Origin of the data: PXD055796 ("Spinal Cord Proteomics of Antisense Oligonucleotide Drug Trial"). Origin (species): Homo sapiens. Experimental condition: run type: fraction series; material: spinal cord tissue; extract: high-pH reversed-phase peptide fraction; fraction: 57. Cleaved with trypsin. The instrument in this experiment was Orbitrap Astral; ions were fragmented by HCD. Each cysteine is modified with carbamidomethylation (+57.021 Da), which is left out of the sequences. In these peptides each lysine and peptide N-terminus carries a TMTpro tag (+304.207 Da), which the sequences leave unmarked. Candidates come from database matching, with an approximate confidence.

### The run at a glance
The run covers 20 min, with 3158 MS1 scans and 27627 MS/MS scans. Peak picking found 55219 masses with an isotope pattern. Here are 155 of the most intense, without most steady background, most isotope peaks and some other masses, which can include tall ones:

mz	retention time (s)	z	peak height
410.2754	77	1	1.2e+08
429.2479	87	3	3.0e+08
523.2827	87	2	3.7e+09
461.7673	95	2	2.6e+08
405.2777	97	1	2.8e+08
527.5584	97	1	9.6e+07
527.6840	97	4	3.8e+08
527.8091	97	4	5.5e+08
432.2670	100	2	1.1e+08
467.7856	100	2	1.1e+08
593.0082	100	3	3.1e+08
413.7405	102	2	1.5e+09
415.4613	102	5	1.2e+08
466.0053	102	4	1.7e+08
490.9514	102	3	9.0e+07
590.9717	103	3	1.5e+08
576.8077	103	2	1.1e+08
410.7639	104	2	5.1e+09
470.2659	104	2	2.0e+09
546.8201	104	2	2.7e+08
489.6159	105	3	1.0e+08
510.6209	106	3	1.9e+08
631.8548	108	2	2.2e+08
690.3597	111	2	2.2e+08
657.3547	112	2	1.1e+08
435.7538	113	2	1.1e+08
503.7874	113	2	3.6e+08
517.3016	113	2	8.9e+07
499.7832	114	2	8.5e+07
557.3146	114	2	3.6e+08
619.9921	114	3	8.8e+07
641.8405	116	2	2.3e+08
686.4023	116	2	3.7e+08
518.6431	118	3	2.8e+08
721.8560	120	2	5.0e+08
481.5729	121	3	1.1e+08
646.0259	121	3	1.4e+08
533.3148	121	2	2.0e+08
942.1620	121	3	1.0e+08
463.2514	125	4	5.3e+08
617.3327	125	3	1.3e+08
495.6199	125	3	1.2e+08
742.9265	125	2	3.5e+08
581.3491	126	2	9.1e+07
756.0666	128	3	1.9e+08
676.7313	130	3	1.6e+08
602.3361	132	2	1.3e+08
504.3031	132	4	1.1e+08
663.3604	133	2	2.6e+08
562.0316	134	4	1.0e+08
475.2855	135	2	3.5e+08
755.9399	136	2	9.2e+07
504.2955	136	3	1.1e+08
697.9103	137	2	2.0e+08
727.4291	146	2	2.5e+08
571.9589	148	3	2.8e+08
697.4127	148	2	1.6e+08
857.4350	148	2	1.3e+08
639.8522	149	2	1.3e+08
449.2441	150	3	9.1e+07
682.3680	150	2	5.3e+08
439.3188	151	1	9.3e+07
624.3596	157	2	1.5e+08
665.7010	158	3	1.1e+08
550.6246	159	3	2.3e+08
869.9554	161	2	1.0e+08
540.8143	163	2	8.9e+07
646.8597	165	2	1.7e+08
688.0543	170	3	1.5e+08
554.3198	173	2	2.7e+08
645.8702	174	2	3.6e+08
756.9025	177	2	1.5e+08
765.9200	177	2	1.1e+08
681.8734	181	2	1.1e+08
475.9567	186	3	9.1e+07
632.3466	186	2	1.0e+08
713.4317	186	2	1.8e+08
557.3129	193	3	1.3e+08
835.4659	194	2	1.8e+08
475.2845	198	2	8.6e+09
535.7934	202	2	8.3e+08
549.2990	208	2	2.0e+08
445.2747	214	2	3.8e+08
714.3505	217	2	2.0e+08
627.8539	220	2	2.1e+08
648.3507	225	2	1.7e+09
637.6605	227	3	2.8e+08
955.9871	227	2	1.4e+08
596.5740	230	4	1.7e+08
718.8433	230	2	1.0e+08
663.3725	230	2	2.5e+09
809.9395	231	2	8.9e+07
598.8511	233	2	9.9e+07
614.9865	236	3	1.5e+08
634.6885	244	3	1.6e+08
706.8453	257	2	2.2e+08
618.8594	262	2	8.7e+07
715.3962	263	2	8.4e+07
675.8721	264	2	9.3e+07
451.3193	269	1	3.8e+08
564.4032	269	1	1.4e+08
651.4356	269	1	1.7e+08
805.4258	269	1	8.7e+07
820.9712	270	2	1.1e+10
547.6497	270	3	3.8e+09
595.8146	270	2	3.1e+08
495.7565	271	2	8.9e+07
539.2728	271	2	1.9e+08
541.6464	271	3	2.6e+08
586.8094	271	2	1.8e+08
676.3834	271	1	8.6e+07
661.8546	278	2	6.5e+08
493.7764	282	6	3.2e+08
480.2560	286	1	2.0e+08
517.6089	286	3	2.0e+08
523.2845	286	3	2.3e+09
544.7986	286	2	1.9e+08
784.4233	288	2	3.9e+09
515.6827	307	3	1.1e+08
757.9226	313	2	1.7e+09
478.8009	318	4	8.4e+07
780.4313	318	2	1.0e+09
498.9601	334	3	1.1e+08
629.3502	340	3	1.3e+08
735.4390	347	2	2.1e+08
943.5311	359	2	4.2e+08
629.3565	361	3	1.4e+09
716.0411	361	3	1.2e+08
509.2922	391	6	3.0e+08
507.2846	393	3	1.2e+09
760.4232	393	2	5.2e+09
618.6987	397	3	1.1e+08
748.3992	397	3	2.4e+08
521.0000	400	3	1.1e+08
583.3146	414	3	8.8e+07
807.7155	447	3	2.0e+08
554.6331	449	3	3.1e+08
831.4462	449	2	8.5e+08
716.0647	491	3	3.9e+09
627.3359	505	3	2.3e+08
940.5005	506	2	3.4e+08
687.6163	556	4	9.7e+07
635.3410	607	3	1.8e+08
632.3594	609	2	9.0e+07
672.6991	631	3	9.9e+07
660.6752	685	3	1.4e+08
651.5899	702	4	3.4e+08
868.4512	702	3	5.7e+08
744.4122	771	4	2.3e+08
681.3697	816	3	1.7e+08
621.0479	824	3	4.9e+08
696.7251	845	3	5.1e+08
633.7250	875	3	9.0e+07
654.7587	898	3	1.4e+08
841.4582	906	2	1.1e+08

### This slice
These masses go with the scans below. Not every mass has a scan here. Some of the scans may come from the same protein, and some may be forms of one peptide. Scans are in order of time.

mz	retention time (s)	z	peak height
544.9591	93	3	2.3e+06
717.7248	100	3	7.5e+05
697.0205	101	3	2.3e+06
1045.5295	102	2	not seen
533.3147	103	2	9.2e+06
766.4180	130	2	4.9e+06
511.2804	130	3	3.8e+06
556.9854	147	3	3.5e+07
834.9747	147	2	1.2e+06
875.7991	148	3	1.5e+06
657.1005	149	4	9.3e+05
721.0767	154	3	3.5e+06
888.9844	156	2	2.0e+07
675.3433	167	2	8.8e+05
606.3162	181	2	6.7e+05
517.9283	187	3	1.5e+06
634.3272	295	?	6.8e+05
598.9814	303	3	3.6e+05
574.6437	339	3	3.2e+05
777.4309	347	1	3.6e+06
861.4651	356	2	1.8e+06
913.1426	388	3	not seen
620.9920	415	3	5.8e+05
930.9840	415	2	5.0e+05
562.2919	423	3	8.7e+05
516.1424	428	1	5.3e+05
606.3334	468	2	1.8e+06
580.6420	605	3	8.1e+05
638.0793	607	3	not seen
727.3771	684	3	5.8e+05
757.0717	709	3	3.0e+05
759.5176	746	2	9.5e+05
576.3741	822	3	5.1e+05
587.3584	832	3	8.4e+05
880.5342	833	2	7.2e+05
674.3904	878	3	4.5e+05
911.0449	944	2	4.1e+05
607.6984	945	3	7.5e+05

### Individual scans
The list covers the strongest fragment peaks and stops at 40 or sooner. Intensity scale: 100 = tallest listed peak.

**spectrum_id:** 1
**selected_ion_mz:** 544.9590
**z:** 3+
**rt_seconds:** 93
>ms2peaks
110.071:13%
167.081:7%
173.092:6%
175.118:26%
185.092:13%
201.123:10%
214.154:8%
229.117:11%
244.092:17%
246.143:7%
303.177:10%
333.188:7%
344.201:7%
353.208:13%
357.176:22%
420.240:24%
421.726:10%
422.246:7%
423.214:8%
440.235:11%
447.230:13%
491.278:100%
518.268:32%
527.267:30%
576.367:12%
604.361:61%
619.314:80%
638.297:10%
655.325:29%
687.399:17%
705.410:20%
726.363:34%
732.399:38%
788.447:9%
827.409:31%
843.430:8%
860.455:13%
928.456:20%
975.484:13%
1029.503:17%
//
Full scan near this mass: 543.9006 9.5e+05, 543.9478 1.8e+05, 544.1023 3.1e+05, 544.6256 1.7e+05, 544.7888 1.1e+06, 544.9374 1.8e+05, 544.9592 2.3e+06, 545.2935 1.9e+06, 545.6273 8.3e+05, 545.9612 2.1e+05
Fragment ions: y1 at 175.118; y2 at 303.177; y3 at 440.235; y4 at 527.267; y5 at 655.325; y6 at 726.363; y7 at 827.409; y8 at 928.456; y9 at 1029.503; b1 at 420.240; b2 at 491.278; b3 at 604.361; b4 at 705.410; y5-NH3 at 638.297; b4-H2O at 687.399; b5-H2O at 788.447; a3 at 576.367; int. TA at 173.092; Imm-H at 110.071
Top candidate: DAITTTAQSHQR (prob. 99%)
From: ATP-dependent 6-phosphofructokinase, muscle type (PFKM, P08237) (or a close relative)

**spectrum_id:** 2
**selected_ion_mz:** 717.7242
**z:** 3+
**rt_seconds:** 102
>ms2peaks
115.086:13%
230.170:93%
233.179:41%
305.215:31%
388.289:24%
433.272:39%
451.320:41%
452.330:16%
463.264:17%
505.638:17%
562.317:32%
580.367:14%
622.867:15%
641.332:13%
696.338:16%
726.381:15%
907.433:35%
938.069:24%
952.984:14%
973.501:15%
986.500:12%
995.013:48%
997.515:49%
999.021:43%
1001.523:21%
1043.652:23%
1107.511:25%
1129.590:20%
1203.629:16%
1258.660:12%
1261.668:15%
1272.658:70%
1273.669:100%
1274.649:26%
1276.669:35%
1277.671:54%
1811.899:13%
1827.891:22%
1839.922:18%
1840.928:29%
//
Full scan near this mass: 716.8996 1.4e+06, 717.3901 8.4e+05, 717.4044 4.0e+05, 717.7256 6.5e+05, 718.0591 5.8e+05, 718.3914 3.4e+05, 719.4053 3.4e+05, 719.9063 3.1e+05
Fragment ions: y1 at 451.320; y3 at 1043.652; b6 at 907.433; b8 at 1107.511; intact tag at 305.215
Top candidate: GEGTEEAECKK isolated at M+1 (prob. 45%)
From: A-kinase anchor protein 12 (AKAP12, Q02952), if the peptide is right

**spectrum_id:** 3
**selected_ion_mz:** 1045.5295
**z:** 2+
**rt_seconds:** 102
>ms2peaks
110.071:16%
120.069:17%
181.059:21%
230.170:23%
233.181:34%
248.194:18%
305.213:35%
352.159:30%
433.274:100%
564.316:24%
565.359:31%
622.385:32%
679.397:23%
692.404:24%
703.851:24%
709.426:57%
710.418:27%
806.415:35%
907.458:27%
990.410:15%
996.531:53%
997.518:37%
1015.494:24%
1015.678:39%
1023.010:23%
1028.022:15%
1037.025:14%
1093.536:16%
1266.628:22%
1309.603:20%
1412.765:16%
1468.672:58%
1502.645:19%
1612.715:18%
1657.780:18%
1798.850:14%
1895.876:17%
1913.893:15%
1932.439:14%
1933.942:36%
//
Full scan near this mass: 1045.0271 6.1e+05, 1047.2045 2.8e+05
Fragment ions: y2 at 565.359; y3 at 622.385; y4 at 709.426; y7 at 996.531; b1 at 433.274; b2 at 564.316; b4 at 806.415; b5 at 907.458; b7 at 1093.536; b9 at 1309.603; y10-NH3 at 1266.628; intact tag at 305.213
Top candidate: QMQNTGESEASGNK isolated at M+1 (prob. 99%)
From: Interferon-induced protein with tetratricopeptide repeats 3 (IFIT3, O14879)

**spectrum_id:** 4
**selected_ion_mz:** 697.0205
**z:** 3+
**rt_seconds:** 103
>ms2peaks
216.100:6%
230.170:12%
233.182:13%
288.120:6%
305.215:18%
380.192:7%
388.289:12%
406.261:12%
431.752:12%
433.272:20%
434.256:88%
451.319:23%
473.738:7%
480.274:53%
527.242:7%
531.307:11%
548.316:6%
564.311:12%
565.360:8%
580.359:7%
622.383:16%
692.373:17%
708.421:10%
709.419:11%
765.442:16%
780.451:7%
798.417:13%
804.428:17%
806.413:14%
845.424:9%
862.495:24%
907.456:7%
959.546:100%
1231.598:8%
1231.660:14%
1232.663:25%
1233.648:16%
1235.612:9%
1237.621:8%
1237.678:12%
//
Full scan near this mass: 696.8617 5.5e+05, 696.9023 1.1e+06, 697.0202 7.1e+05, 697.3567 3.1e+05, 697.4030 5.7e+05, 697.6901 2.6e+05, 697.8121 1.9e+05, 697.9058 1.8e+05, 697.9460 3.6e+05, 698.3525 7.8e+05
Fragment ions: y1 at 451.319; y2 at 565.360; y3 at 622.383; y4 at 709.419; y5 at 780.451; b1 at 433.272; b2 at 564.311; b3 at 692.373; b4 at 806.413; b5 at 907.456; intact tag at 305.215
Top candidate: QMQNTGESEASGNK (prob. 99%)
From: Interferon-induced protein with tetratricopeptide repeats 3 (IFIT3, O14879)

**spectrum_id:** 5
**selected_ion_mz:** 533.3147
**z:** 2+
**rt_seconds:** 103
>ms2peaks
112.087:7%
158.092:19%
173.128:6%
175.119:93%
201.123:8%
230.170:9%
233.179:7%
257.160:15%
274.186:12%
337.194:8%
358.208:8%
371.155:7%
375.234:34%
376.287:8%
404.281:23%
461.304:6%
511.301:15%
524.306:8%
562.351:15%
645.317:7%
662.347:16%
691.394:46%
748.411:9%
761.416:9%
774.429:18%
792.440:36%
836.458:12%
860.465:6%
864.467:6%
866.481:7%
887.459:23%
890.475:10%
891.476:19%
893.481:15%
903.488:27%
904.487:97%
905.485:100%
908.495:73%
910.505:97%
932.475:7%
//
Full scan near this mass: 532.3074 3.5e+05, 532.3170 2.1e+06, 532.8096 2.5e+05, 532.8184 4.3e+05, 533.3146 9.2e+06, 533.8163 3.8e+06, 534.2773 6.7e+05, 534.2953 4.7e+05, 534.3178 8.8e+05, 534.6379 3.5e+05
Fragment ions: y1 at 175.119; y2 at 274.186; y3 at 375.234; y6 at 662.347; b1 at 404.281; b2 at 461.304; b3 at 562.351; b4 at 691.394; b5 at 792.440; y1-NH3 at 158.092; y2-NH3 at 257.160; y3-NH3 at 358.208; y6-NH3 at 645.317; b5-H2O at 774.429; a1 at 376.287; prec-H2O++ at 524.306; Imm-R-NH3 at 112.087
Top candidate: VGTETVR (prob. 99%)
From: Phosphoribosylformylglycinamidine synthase (PFAS, O15067)

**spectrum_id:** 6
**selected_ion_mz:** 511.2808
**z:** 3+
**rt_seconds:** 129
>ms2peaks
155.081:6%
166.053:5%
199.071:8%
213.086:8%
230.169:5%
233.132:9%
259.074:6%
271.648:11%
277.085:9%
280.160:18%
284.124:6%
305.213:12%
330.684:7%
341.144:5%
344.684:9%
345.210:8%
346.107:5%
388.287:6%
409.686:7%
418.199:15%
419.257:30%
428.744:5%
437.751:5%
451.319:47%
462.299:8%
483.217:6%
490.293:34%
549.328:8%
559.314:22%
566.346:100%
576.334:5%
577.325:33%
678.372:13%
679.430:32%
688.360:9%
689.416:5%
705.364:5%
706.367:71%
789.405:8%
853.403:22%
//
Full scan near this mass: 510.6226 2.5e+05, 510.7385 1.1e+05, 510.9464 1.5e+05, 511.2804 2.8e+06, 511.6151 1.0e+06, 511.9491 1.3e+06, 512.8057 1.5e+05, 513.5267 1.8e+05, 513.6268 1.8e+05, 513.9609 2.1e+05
Fragment ions: y1 at 451.319; y2 at 566.346; y3 at 679.430; b1 at 419.257; b2 at 490.293; b3 at 577.325; b4 at 706.367; b5 at 853.403; b3-H2O at 559.314; b4-H2O at 688.360; b5-CH4SO at 789.405; a2 at 462.299; a3 at 549.328; a4 at 678.372; int. EM(ox)-H2O at 259.074; int. EM(ox) at 277.085; intact tag at 305.213
Top candidate: NASEM(ox)IDK (prob. 99%)
From: ATP synthase F(1) complex subunit gamma, mitochondrial (ATP5F1C, P36542)

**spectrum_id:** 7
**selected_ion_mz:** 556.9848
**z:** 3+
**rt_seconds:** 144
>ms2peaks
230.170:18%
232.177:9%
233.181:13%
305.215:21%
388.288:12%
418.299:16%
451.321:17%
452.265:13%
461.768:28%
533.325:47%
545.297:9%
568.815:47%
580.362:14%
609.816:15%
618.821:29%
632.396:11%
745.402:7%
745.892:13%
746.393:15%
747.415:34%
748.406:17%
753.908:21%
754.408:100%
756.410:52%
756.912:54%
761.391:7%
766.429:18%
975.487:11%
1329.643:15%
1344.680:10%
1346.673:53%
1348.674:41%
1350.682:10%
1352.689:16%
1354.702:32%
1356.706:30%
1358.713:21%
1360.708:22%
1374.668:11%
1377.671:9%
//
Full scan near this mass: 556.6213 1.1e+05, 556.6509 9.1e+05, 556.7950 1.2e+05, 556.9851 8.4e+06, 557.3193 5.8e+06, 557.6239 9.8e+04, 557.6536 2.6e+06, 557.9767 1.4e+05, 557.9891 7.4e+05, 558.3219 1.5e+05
Fragment ions: y1 at 451.321; y2 at 580.362; y4 at 766.429; y5++ at 461.768; y7++ at 568.815; b1 at 418.299; b2 at 533.325; b3 at 632.396; b4 at 747.415; b5++ at 452.265; b7++ at 545.297; b8++ at 609.816; intact tag at 305.215
Top candidate: IDVDRGEEK (prob. 99%)
From: Aquaporin-4 (AQP4, P55087)

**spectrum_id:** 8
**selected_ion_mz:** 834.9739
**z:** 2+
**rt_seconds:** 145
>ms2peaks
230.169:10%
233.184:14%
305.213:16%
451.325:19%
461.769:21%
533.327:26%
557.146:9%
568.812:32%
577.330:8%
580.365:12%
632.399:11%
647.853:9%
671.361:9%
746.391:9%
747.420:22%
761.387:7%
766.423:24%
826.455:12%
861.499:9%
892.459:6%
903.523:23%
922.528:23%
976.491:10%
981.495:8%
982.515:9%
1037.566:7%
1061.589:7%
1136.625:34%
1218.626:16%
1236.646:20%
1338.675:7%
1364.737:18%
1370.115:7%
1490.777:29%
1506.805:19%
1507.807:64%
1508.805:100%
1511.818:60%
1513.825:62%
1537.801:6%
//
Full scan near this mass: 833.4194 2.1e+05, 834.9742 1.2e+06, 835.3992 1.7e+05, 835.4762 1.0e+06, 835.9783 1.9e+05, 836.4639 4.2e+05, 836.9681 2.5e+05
Same neutral mass as scan 7, in a different charge state and at about the same time. Shared peaks include that scan's b2, b3, b4, y1, y2, y4, y5++ and y7++.
Fragment ions: y1 at 451.325; y2 at 580.365; y4 at 766.423; y5 at 922.528; y5++ at 461.769; y6 at 1037.566; y7 at 1136.625; y7++ at 568.812; b2 at 533.327; b3 at 632.399; b4 at 747.420; b5 at 903.523; b8 at 1218.626; prec-NH3++ at 826.455; intact tag at 305.213
Top candidate: IDVDRGEEK (prob. 99%)
From: Aquaporin-4 (AQP4, P55087)

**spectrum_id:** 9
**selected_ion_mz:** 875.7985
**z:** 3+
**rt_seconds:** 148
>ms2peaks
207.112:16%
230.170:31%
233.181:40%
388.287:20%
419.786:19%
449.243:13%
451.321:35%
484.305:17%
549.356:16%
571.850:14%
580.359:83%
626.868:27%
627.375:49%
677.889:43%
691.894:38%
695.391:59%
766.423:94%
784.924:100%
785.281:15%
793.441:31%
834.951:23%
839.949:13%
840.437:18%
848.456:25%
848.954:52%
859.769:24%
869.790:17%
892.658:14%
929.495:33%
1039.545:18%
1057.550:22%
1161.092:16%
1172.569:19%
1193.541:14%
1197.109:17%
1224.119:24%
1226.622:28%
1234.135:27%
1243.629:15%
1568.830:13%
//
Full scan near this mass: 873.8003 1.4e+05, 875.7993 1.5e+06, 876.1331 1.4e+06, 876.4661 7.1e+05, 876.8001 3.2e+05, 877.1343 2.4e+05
Fragment ions: y1 at 451.321; y2 at 580.359; y3 at 695.391; y4 at 766.423; y5 at 929.495; y6 at 1057.550; y7 at 1172.569; y8 at 1243.629; b2++ at 419.786; b3++ at 484.305; b6++ at 627.375; b7++ at 691.894; b9 at 1568.830; b9++ at 784.924; b10++ at 848.954; y6-H2O at 1039.545; b10-H2O++ at 839.949; b10-NH3++ at 840.437; prec-H2O+++ at 869.790
Top candidate: KTEGTQEADQYADEK (prob. 99%)
From: A-kinase anchor protein 12 (AKAP12, Q02952)

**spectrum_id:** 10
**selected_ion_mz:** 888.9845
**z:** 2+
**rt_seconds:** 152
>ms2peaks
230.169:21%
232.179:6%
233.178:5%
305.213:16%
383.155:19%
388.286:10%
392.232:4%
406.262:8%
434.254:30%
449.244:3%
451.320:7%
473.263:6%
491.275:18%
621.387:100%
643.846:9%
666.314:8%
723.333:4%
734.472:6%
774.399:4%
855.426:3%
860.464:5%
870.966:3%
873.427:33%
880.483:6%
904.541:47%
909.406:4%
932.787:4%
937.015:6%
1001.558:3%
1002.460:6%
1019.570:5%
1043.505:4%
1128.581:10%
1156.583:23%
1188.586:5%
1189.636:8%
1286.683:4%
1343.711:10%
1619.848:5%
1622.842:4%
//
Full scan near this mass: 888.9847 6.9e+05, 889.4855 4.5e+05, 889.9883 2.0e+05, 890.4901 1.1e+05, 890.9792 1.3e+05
Fragment ions: y1 at 451.320; y3 at 621.387; y4 at 734.472; y6 at 904.541; y7 at 1019.570; y9 at 1189.636; y10 at 1286.683; y10++ at 643.846; y11 at 1343.711; b1 at 434.254; b2 at 491.275; b6 at 873.427; b8 at 1043.505; b9 at 1156.583; y7-H2O at 1001.558; b2-H2O at 473.263; b6-H2O at 855.426; a1 at 406.262; a9 at 1128.581; prec-NH3++ at 880.483; int. PP(ox)GD at 383.155; intact tag at 305.213
Top candidate: EGPP(ox)GDP(ox)GLP(ox)GK (prob. 75%)
From: Collagen alpha-1(XXI) chain (COL21A1, Q96P44) (or a close relative), if the peptide is right

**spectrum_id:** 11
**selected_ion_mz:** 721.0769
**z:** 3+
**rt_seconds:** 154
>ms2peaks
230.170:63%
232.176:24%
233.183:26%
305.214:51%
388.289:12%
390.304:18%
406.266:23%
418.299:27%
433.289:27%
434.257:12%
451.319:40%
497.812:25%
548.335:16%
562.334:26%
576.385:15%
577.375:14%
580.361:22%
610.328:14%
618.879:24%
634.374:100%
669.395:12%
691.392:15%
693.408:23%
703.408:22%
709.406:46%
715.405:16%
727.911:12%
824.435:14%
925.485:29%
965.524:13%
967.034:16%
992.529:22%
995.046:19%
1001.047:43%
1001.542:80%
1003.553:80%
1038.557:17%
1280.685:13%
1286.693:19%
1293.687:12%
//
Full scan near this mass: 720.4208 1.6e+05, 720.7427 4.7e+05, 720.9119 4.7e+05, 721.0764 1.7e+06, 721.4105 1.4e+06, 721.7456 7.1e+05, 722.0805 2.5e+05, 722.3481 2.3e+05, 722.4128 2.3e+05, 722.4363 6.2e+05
Fragment ions: y1 at 451.319; y2 at 580.361; y3 at 709.406; y4 at 824.435; y5 at 925.485; y6 at 1038.557; b2++ at 433.289; b3++ at 497.812; b4++ at 562.334; b5++ at 618.879; b6++ at 669.395; y3-H2O at 691.392; prec-NH3+++ at 715.405; intact tag at 305.214
Top candidate: KQEELTDEEK (prob. 99%)
From: Rabphilin-3A (RPH3A, Q9Y2J0)

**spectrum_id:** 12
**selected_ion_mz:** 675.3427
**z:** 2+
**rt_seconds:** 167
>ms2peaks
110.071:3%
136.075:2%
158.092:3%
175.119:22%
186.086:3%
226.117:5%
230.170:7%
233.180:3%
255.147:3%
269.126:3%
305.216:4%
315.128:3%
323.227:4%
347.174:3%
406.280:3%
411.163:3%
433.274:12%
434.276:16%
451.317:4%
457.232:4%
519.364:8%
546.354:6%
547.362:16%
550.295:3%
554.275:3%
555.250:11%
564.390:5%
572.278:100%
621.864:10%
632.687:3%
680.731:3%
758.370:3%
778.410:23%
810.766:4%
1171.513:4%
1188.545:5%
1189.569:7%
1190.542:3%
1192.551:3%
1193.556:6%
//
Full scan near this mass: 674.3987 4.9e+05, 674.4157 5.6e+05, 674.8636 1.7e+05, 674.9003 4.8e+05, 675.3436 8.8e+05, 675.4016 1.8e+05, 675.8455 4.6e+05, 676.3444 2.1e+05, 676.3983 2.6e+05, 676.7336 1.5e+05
Fragment ions: y1 at 175.119; y3 at 347.174; y5 at 572.278; b3 at 550.295; b5 at 778.410; y1-NH3 at 158.092; y5-H2O at 554.275; y5-NH3 at 555.250; int. QG at 186.086; int. PQ at 226.117; intact tag at 305.216
Top candidate: GMGLDPQGDR (prob. 90%)
From: DENN domain-containing protein 11 (DENND11, A4D1U4)

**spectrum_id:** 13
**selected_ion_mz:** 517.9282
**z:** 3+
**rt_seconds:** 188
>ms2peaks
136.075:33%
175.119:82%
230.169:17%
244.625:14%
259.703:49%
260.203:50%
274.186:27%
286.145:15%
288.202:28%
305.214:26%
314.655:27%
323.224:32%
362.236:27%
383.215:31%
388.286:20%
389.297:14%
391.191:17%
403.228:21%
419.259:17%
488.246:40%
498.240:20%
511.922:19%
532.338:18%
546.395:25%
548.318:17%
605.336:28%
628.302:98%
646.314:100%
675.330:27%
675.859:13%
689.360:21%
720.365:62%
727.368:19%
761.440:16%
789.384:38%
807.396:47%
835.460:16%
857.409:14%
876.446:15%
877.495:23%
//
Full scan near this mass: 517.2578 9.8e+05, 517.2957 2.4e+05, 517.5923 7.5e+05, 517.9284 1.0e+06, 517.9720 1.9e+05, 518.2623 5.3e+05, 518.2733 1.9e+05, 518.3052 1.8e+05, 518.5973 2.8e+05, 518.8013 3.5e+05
Fragment ions: y1 at 175.119; y3 at 391.191; y4 at 488.246; y4++ at 244.625; y6 at 646.314; b1 at 362.236; b2 at 548.318; b3 at 605.336; b4 at 720.365; b5 at 807.396; y5-H2O++ at 286.145; y6-H2O at 628.302; y6-H2O++ at 314.655; y7-H2O at 727.368; b5-H2O at 789.384; prec-H2O+++ at 511.922; intact tag at 305.214
Top candidate: GWGDSVGTPSER (prob. 99%)
From: Lysophosphatidylserine lipase ABHD12 (ABHD12, Q8N2K0)

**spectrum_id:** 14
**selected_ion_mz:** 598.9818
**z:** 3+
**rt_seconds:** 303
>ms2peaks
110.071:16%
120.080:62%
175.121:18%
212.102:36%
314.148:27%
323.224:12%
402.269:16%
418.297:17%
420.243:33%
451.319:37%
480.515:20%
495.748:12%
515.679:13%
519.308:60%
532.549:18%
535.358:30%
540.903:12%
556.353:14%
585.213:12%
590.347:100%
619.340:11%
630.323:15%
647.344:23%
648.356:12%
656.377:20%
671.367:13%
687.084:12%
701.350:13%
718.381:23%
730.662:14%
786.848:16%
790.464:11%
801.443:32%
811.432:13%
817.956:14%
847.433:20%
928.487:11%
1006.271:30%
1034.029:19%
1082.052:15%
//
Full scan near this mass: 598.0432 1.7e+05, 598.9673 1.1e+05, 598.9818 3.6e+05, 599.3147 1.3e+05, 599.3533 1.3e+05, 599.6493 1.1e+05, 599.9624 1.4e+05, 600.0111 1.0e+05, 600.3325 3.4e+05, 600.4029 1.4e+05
Fragment ions: y1 at 175.121; y6 at 647.344; y7 at 718.381; y8 at 847.433; b1 at 420.243; b2 at 519.308; b3 at 590.347; b5 at 801.443; y6-NH3 at 630.323; y7-NH3 at 701.350; int. PN at 212.102; Imm-F at 120.080
Top candidate: DVAPNFEANTTVGR (prob. 99%)
From: Peroxiredoxin-6 (PRDX6, P30041)

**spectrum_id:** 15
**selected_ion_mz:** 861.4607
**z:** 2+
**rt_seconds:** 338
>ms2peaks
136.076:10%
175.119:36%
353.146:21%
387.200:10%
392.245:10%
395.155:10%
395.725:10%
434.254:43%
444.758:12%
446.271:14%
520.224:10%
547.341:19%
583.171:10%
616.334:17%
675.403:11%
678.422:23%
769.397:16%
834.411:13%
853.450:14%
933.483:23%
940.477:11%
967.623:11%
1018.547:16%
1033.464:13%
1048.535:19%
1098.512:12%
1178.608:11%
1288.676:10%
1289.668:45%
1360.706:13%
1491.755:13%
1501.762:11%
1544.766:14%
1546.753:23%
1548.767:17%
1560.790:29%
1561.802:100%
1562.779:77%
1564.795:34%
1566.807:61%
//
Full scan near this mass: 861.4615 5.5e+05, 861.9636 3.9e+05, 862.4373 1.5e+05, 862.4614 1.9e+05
Fragment ions: y1 at 175.119; y4 at 446.271; y7 at 834.411; y8 at 933.483; y11 at 1288.676; b1 at 434.254; b2 at 547.341; b3 at 675.403
Top candidate: ELQNVECVTAVR (prob. 99%)
From: Probable E3 ubiquitin-protein ligase HECTD4 (HECTD4, Q9Y4D8)

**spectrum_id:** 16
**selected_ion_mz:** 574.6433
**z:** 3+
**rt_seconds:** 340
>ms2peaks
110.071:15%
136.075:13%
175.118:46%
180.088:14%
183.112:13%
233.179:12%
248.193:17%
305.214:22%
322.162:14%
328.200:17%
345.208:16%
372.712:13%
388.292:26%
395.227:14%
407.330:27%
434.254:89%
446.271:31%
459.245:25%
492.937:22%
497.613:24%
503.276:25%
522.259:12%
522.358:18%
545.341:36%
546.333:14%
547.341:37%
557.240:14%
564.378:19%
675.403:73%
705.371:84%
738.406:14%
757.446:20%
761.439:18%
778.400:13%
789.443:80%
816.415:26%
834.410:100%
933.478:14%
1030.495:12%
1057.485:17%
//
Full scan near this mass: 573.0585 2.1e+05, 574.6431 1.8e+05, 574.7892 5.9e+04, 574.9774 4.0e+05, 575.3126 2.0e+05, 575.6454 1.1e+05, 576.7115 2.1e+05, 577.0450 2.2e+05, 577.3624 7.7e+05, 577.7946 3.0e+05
Same neutral mass as scan 15, in a different charge state and at about the same time. Recurring here: scan 15's b1, b2, b3, y1, y4, y7 and y8.
Fragment ions: y1 at 175.118; y4 at 446.271; y5 at 545.341; y6 at 705.371; y7 at 834.410; y8 at 933.478; b1 at 434.254; b2 at 547.341; b3 at 675.403; b4 at 789.443; y3-NH3 at 328.200; y7-H2O at 816.415; y9-NH3 at 1030.495; intact tag at 305.214
Top candidate: ELQNVECVTAVR (prob. 99%)
From: Probable E3 ubiquitin-protein ligase HECTD4 (HECTD4, Q9Y4D8)

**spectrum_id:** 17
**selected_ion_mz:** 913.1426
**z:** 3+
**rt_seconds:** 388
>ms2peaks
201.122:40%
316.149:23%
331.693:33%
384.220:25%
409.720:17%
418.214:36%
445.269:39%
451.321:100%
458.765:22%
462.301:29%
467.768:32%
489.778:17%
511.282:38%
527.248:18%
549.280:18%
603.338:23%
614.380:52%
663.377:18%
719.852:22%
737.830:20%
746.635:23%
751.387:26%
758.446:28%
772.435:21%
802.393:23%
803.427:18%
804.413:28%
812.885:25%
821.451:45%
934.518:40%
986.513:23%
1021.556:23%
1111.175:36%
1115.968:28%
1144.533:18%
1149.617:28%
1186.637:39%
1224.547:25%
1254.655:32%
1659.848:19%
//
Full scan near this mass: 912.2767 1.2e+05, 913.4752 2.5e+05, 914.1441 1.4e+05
Fragment ions: y1 at 451.321; y2 at 614.380; y5 at 986.513; y7 at 1186.637; y10++ at 751.387; y12 at 1659.848; b1 at 462.301; b5 at 821.451; b6 at 934.518; b6++ at 467.768; b7 at 1021.556; b7++ at 511.282; b9 at 1149.617; b12++ at 719.852; b3-NH3 at 603.338; b5-H2O at 803.427; b5-NH3 at 804.413; b6-H2O++ at 458.765; int. IS at 201.122; int. SDI at 316.149
Top candidate: R(cit)TGSNISGASSDISLDEQYK (prob. 90%)
From: Oxysterol-binding protein 1 (OSBP, P22059)

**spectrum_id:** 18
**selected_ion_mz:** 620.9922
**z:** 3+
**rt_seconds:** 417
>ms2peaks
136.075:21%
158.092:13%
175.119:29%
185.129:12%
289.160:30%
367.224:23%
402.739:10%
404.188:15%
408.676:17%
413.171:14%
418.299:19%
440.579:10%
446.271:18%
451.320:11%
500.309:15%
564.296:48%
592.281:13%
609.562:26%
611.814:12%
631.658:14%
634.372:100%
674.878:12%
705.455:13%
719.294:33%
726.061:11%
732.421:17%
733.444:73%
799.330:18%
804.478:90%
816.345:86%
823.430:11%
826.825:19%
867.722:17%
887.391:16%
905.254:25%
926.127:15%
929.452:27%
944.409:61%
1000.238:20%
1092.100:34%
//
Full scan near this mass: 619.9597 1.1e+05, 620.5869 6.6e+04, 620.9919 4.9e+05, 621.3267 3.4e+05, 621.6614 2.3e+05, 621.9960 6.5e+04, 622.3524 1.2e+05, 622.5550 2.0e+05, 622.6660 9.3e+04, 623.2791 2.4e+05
Fragment ions: y1 at 175.119; y2 at 289.160; y3 at 404.188; y6 at 719.294; y7 at 816.345; y7++ at 408.676; y8 at 887.391; y9 at 944.409; b1 at 418.299; b3 at 634.372; b4 at 733.444; b5 at 804.478; y1-NH3 at 158.092; y7-NH3 at 799.330; int. AI at 185.129
Top candidate: LTDVAIGAPGEEDNR (prob. 99%)
From: Integrin alpha-M (ITGAM, P11215)

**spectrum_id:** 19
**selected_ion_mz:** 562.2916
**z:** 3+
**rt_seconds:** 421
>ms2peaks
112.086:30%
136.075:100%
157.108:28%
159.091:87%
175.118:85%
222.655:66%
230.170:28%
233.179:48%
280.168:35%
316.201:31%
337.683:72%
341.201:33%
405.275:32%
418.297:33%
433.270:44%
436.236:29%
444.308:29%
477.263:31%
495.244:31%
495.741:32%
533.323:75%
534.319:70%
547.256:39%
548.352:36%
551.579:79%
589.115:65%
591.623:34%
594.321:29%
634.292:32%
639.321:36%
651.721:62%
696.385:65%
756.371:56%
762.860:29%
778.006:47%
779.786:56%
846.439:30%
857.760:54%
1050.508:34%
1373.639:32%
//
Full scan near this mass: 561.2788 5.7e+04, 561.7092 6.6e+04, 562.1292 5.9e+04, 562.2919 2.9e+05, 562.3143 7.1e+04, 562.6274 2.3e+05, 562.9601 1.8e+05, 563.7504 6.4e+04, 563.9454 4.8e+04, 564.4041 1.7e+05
Fragment ions: y1 at 175.118; y3 at 444.308; y3++ at 222.655; y4++ at 280.168; y5++ at 337.683; y7++ at 495.244; y9++ at 634.292; b1 at 418.297; b2 at 533.323; b3 at 696.385; y1-H2O at 157.108; Imm-R-NH3 at 112.086; Imm-Y at 136.075; Imm-W at 159.091; y7++ isotope at 495.741
Top candidate: LDYWEDDLRR (prob. 99%)
From: Isoform 2 of Lipopolysaccharide-responsive and beige-like anchor protein (LRBA, P50851-2) (or a close relative)

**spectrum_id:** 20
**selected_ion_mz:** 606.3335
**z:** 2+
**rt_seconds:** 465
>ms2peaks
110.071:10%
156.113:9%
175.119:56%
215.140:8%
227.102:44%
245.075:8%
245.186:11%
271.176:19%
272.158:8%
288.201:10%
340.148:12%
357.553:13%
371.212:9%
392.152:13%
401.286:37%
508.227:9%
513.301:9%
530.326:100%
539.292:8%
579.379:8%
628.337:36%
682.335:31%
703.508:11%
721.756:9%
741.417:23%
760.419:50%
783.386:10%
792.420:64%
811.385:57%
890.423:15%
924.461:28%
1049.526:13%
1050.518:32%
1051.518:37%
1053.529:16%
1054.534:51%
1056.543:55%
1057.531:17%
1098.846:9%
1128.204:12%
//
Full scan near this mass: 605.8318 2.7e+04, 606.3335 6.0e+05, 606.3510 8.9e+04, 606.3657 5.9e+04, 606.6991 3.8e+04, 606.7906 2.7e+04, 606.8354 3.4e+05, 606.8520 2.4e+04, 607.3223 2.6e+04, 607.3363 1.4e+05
Fragment ions: y1 at 175.119; y2 at 288.201; y3 at 401.286; y4 at 530.326; y6 at 792.420; b3 at 682.335; b4 at 811.385; b5 at 924.461; y2-NH3 at 271.176; y4-NH3 at 513.301; y5-NH3 at 628.337; a4 at 783.386; int. DE at 245.075
Top candidate: N(deam)FDEILR (prob. 99%)
From: Peroxiredoxin-6 (PRDX6, P30041)

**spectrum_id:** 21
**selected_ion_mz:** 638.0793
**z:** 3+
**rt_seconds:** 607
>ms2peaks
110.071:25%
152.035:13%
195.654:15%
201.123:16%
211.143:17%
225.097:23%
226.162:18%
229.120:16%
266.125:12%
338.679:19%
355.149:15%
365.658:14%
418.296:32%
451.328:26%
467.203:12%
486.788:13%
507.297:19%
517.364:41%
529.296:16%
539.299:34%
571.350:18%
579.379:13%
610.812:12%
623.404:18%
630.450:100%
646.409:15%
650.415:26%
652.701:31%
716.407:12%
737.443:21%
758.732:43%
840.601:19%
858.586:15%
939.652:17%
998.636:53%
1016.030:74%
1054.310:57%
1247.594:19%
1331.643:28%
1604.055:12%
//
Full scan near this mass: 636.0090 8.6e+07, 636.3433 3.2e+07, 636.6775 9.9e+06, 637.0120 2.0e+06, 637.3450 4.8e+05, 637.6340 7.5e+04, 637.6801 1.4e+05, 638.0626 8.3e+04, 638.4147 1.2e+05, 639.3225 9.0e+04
Fragment ions: y1 at 451.328; y1++ at 226.162; y2 at 579.379; y3 at 650.415; y4 at 737.443; b1 at 418.296; b2 at 517.364; b3 at 630.450; b5 at 840.601; b6 at 939.652; Imm-H at 110.071
Top candidate: LVIPLVVHSAQK (prob. 99%)
From: Telomere-associated protein RIF1 (RIF1, Q5UIP0)

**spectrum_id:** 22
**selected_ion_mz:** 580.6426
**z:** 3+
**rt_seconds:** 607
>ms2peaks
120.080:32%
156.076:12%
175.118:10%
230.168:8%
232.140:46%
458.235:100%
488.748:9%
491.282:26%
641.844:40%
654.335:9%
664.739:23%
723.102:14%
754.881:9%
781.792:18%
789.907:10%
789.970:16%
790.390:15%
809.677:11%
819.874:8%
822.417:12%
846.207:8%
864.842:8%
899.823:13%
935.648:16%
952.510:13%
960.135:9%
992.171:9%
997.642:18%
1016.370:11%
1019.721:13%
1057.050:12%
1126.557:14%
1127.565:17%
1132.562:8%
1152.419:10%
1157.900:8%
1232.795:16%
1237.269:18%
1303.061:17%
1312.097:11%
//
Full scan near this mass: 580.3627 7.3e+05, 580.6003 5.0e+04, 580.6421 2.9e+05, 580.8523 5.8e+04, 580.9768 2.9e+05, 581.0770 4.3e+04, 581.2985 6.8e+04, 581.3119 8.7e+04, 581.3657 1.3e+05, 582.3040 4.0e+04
Fragment ions: y1 at 175.118; y2 at 232.140; y4 at 458.235
Top candidate: ELLALDSVDPEGR with a sodium ion in place of a proton (+21.982 Da) (unlocalised) (prob. 30%)
From: BAG family molecular chaperone regulator 3 (BAG3, O95817), if the peptide is right

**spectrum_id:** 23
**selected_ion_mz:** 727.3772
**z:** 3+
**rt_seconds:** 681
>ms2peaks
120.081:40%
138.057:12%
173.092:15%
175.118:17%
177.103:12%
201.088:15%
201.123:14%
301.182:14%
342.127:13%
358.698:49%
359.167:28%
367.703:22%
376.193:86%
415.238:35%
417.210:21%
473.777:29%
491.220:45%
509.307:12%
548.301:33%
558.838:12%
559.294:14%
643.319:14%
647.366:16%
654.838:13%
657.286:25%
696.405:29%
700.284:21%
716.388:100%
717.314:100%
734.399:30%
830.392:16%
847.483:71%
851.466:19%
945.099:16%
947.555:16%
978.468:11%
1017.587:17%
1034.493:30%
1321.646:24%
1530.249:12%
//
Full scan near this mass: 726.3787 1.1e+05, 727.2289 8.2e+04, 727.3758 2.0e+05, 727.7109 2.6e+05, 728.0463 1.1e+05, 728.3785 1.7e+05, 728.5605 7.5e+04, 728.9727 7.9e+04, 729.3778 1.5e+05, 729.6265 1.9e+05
Fragment ions: y1 at 175.118; y4 at 376.193; y5 at 491.220; y7 at 717.314; y8 at 830.392; y10 at 1034.493; b2 at 548.301; b3 at 647.366; b4 at 734.399; b5 at 847.483; b7 at 1017.587; y7-NH3 at 700.284; b4-H2O at 716.388; int. AE-CO at 173.092; int. AE at 201.088; int. SL at 201.123; int. PED at 342.127; Imm-F at 120.081
Top candidate: NEVSLVAEGFLPEDGSGR (prob. 99%)
From: Elongator complex protein 1 (ELP1, O95163)

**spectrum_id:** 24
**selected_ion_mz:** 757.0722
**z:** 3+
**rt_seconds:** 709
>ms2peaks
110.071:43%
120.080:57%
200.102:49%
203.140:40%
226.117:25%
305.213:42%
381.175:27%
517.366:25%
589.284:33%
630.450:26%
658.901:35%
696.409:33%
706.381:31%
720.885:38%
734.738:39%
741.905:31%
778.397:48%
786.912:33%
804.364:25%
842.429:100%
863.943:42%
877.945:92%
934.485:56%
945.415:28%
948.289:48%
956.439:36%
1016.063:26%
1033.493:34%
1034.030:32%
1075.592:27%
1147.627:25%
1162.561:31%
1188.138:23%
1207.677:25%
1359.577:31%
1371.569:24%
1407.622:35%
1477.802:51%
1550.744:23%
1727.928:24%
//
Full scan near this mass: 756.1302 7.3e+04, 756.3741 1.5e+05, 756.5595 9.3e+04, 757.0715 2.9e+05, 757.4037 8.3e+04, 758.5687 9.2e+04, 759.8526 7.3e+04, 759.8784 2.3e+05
Fragment ions: y2 at 203.140; b2 at 517.366; b3 at 630.450; b8 at 1075.592; b11++ at 720.885; b12++ at 778.397; b13++ at 842.429; b14++ at 877.945; b15++ at 934.485; b17++ at 1034.030; Imm-H at 110.071; intact tag at 305.213
Top candidate: IVITGDGDIDHDQALAQAI (prob. 99%)
From: Band 4.1-like protein 2 (EPB41L2, O43491)

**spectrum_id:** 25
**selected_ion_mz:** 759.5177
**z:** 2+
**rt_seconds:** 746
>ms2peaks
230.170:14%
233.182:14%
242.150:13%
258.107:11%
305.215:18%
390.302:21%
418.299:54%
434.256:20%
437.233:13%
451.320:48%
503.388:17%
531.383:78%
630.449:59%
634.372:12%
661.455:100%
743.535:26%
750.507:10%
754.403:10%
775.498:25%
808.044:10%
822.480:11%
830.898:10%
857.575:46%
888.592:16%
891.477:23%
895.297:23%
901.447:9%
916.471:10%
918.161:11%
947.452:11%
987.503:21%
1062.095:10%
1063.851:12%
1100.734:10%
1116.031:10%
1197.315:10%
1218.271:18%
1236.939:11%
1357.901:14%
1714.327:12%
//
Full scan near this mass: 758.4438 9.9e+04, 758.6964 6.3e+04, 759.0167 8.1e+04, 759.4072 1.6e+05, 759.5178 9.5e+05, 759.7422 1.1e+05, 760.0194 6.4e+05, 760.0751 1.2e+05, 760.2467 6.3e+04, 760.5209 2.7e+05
Fragment ions: y1 at 451.320; y3 at 661.455; y4 at 775.498; y5 at 888.592; y7 at 1100.734; b1 at 418.299; b2 at 531.383; b3 at 630.449; b4 at 743.535; b5 at 857.575; a1 at 390.302; a2 at 503.388; prec-H2O++ at 750.507; intact tag at 305.215
Top candidate: LLVLNPIK (prob. 99%)
From: Serine/threonine-protein kinase MARK1 (MARK1, Q9P0L2)

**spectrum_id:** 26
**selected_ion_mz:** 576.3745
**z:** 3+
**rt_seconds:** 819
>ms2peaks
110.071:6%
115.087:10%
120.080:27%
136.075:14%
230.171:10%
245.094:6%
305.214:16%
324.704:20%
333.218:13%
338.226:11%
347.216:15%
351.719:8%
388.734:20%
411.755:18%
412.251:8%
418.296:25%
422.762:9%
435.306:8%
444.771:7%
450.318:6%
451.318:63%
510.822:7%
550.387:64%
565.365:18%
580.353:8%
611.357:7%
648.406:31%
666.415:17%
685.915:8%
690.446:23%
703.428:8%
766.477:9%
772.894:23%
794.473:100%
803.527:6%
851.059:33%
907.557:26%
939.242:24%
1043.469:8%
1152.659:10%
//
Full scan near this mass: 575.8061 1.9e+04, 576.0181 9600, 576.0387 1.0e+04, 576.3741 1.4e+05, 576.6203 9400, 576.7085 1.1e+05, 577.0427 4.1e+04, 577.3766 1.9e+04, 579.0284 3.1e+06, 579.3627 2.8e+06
Fragment ions: y1 at 451.318; y2 at 550.387; b1 at 418.296; b2 at 565.365; b3 at 666.415; b4 at 794.473; b5 at 907.557; b3-H2O at 648.406; b7-NH3++ at 580.353; a4 at 766.477; Imm-F at 120.080; intact tag at 305.214
Top candidate: LFTQILRVK isolated at M+1 (prob. 85%)
From: Ras-related protein R-Ras (RRAS, P10301)

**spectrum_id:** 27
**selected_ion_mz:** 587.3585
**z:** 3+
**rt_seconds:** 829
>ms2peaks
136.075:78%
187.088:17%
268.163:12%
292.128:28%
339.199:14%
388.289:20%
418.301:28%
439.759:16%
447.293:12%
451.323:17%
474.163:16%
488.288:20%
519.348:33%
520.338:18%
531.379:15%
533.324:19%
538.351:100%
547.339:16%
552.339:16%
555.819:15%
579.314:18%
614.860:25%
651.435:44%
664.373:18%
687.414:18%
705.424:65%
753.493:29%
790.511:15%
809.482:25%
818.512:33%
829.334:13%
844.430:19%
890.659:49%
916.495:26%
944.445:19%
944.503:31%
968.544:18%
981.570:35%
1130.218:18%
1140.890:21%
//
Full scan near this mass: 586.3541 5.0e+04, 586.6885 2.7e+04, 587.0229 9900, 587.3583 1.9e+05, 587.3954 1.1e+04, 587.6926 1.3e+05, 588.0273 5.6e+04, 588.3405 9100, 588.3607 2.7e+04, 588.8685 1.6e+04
Fragment ions: y1 at 451.323; y2 at 538.351; y3 at 651.435; b1 at 418.301; b2 at 519.348; b3 at 705.424; b4 at 818.512; b5 at 981.570; y2-H2O at 520.338; b3-H2O at 687.414; a4 at 790.511; int. YQ at 292.128; Imm-Y at 136.075
Top candidate: LTWLYQLSK (prob. 99%)
From: Cullin-1 (CUL1, Q13616)

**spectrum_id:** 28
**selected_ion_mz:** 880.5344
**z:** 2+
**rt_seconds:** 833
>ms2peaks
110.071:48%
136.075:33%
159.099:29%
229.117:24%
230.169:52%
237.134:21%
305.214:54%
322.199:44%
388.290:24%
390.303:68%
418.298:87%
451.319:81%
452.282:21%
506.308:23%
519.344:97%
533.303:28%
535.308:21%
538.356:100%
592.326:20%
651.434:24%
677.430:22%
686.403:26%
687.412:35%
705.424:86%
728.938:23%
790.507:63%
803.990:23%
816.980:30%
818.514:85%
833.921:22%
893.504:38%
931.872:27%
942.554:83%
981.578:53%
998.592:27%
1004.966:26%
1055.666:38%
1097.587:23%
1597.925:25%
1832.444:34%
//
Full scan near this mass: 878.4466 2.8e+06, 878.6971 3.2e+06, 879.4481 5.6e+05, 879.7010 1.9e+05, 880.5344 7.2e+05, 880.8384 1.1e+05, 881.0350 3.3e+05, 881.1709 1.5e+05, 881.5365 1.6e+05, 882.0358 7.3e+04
Same neutral mass as scan 27, in a different charge state and at about the same time. Recurring here: scan 27's b1, b2, b3, b4, b5, y1, y2 and y3.
Fragment ions: y1 at 451.319; y2 at 538.356; y3 at 651.434; y5 at 942.554; b1 at 418.298; b2 at 519.344; b3 at 705.424; b4 at 818.514; b5 at 981.578; b3-H2O at 687.412; a1 at 390.303; a3 at 677.430; Imm-Y at 136.075; intact tag at 305.214
Top candidate: LTWLYQLSK (prob. 99%)
From: Cullin-1 (CUL1, Q13616)

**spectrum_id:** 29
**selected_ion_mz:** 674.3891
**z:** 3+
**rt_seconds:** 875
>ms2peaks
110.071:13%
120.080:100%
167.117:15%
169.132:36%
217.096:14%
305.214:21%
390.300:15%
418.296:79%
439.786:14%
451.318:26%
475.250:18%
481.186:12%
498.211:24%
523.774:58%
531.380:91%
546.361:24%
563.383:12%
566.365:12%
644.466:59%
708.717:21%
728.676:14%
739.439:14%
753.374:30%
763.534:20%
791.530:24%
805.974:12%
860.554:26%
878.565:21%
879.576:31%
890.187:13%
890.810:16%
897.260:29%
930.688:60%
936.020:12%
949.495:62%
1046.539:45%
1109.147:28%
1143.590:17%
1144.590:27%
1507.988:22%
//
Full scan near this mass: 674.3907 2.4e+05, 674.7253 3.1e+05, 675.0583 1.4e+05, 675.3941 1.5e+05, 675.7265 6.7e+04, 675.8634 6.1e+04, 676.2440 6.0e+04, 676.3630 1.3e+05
Fragment ions: y3 at 498.211; y6 at 753.374; y8 at 949.495; y8++ at 475.250; y9 at 1046.539; y9++ at 523.774; y10 at 1143.590; b1 at 418.296; b2 at 531.380; b3 at 644.466; b4 at 791.530; b5 at 878.565; y3-NH3 at 481.186; b5-H2O at 860.554; a1 at 390.300; a4 at 763.534; Imm-F at 120.080; intact tag at 305.214
Top candidate: ILIFSPPPVGVVCYR (prob. 99%)
From: DENN domain-containing protein 11 (DENND11, A4D1U4)

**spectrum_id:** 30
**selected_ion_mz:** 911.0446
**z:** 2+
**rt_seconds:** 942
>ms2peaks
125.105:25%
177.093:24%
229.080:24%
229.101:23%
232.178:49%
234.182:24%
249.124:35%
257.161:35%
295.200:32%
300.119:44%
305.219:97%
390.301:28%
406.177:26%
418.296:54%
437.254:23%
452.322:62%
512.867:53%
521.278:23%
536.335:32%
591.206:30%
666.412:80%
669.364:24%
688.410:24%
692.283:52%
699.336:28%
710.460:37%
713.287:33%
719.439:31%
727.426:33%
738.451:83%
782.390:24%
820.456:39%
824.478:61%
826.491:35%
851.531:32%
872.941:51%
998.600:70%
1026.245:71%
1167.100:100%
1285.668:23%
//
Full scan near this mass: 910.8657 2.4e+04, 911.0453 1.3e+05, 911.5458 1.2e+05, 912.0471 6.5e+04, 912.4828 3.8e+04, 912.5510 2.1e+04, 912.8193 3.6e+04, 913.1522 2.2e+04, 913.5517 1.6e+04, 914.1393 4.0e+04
Fragment ions: y3 at 727.426; y4 at 824.478; b1 at 418.296; b3 at 666.412; b4-H2O at 719.439; a1 at 390.301
Top candidate: LFTALFPFEK (prob. 90%)
From: Integrin alpha-M (ITGAM, P11215)

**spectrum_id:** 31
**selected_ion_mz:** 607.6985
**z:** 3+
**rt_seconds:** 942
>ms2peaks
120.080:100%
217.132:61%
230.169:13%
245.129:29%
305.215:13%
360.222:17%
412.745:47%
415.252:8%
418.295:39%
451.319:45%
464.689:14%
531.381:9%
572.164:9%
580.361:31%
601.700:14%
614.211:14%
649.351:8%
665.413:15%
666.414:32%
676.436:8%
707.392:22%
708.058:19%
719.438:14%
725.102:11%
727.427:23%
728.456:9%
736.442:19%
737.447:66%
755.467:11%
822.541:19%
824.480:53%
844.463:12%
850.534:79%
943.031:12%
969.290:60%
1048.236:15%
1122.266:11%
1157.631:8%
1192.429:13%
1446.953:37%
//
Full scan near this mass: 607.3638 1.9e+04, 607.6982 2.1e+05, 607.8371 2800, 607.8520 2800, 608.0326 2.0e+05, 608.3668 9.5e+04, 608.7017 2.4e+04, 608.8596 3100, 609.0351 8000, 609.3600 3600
Same neutral mass as scan 30, at another charge and at about the same time. The peaks in common include scan 30's b1, b3, y3 and y4.
Fragment ions: y1 at 451.319; y2 at 580.361; y3 at 727.427; y4 at 824.480; y4++ at 412.745; b1 at 418.295; b3 at 666.414; b4 at 737.447; b5 at 850.534; b4-H2O at 719.438; a5 at 822.541; prec-H2O+++ at 601.700; int. FP-CO at 217.132; int. FP at 245.129; Imm-F at 120.080; intact tag at 305.215
Top candidate: LFTALFPFEK (prob. 99%)
From: Integrin alpha-M (ITGAM, P11215)

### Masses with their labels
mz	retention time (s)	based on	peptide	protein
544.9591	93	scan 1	DAITTTAQSHQR	PFKM (or a close relative)
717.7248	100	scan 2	GEGTEEAECKK isolated at M+1 (only a guess)	AKAP12, if the peptide is right
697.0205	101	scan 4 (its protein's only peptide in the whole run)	QMQNTGESEASGNK	IFIT3 (rests on one peptide)
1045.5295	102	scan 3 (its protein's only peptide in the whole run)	QMQNTGESEASGNK isolated at M+1	IFIT3 (rests on one peptide)
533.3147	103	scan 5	VGTETVR	PFAS
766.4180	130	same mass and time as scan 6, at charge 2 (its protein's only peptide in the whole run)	NASEM(ox)IDK	ATP5F1C (rests on one peptide)
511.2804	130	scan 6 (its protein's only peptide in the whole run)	NASEM(ox)IDK	ATP5F1C (rests on one peptide)
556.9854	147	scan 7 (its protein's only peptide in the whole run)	IDVDRGEEK	AQP4 (rests on one peptide)
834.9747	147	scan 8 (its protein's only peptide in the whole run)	IDVDRGEEK	AQP4 (rests on one peptide)
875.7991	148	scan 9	KTEGTQEADQYADEK	AKAP12
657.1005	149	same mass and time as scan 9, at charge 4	KTEGTQEADQYADEK	AKAP12
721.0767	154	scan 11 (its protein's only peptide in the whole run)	KQEELTDEEK	RPH3A (rests on one peptide)
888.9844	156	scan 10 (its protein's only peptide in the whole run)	EGPP(ox)GDP(ox)GLP(ox)GK (uncertain)	COL21A1 (or a close relative), if the peptide is right (rests on one peptide)
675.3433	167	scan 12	GMGLDPQGDR	DENND11
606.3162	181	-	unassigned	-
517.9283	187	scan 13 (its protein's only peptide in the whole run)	GWGDSVGTPSER	ABHD12 (rests on one peptide)
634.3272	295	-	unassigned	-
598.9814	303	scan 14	DVAPNFEANTTVGR	PRDX6
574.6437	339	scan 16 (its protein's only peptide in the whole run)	ELQNVECVTAVR	HECTD4 (rests on one peptide)
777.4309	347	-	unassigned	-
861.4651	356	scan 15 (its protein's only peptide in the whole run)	ELQNVECVTAVR	HECTD4 (rests on one peptide)
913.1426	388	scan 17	R(cit)TGSNISGASSDISLDEQYK	OSBP
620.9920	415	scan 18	LTDVAIGAPGEEDNR	ITGAM
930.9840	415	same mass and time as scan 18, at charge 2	LTDVAIGAPGEEDNR	ITGAM
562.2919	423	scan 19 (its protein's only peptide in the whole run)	LDYWEDDLRR	LRBA (or a close relative) (rests on one peptide)
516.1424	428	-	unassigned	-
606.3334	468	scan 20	N(deam)FDEILR	PRDX6
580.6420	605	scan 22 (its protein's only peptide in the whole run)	ELLALDSVDPEGR + a sodium ion in place of a proton (+21.982 Da) (site open) (only a guess)	BAG3, if the peptide is right (rests on one peptide)
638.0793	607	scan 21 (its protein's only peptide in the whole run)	LVIPLVVHSAQK	RIF1 (rests on one peptide)
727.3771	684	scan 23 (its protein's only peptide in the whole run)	NEVSLVAEGFLPEDGSGR	ELP1 (rests on one peptide)
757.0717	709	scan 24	IVITGDGDIDHDQALAQAI	EPB41L2
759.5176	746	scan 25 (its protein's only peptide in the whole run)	LLVLNPIK	MARK1 (rests on one peptide)
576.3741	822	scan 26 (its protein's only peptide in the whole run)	LFTQILRVK isolated at M+1	RRAS (rests on one peptide)
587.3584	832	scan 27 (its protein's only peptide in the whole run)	LTWLYQLSK	CUL1 (rests on one peptide)
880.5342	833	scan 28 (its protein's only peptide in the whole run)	LTWLYQLSK	CUL1 (rests on one peptide)
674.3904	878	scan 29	ILIFSPPPVGVVCYR	DENND11
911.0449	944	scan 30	LFTALFPFEK	ITGAM
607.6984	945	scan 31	LFTALFPFEK	ITGAM

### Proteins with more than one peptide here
- Scans 12 and 29: 2 peptides of DENN domain-containing protein 11 (DENND11, A4D1U4). These scans cover residues 259-273 and 422-431 of its 455 residues.
- Scans 14 and 20: 2 peptides of Peroxiredoxin-6 (PRDX6, P30041). These scans cover residues 9-22 and 156-162 of its 224 residues.
- Scans 18, 30 and 31: 2 peptides of Integrin alpha-M (ITGAM, P11215). These scans cover residues 535-549 and 759-768 of its 1152 residues.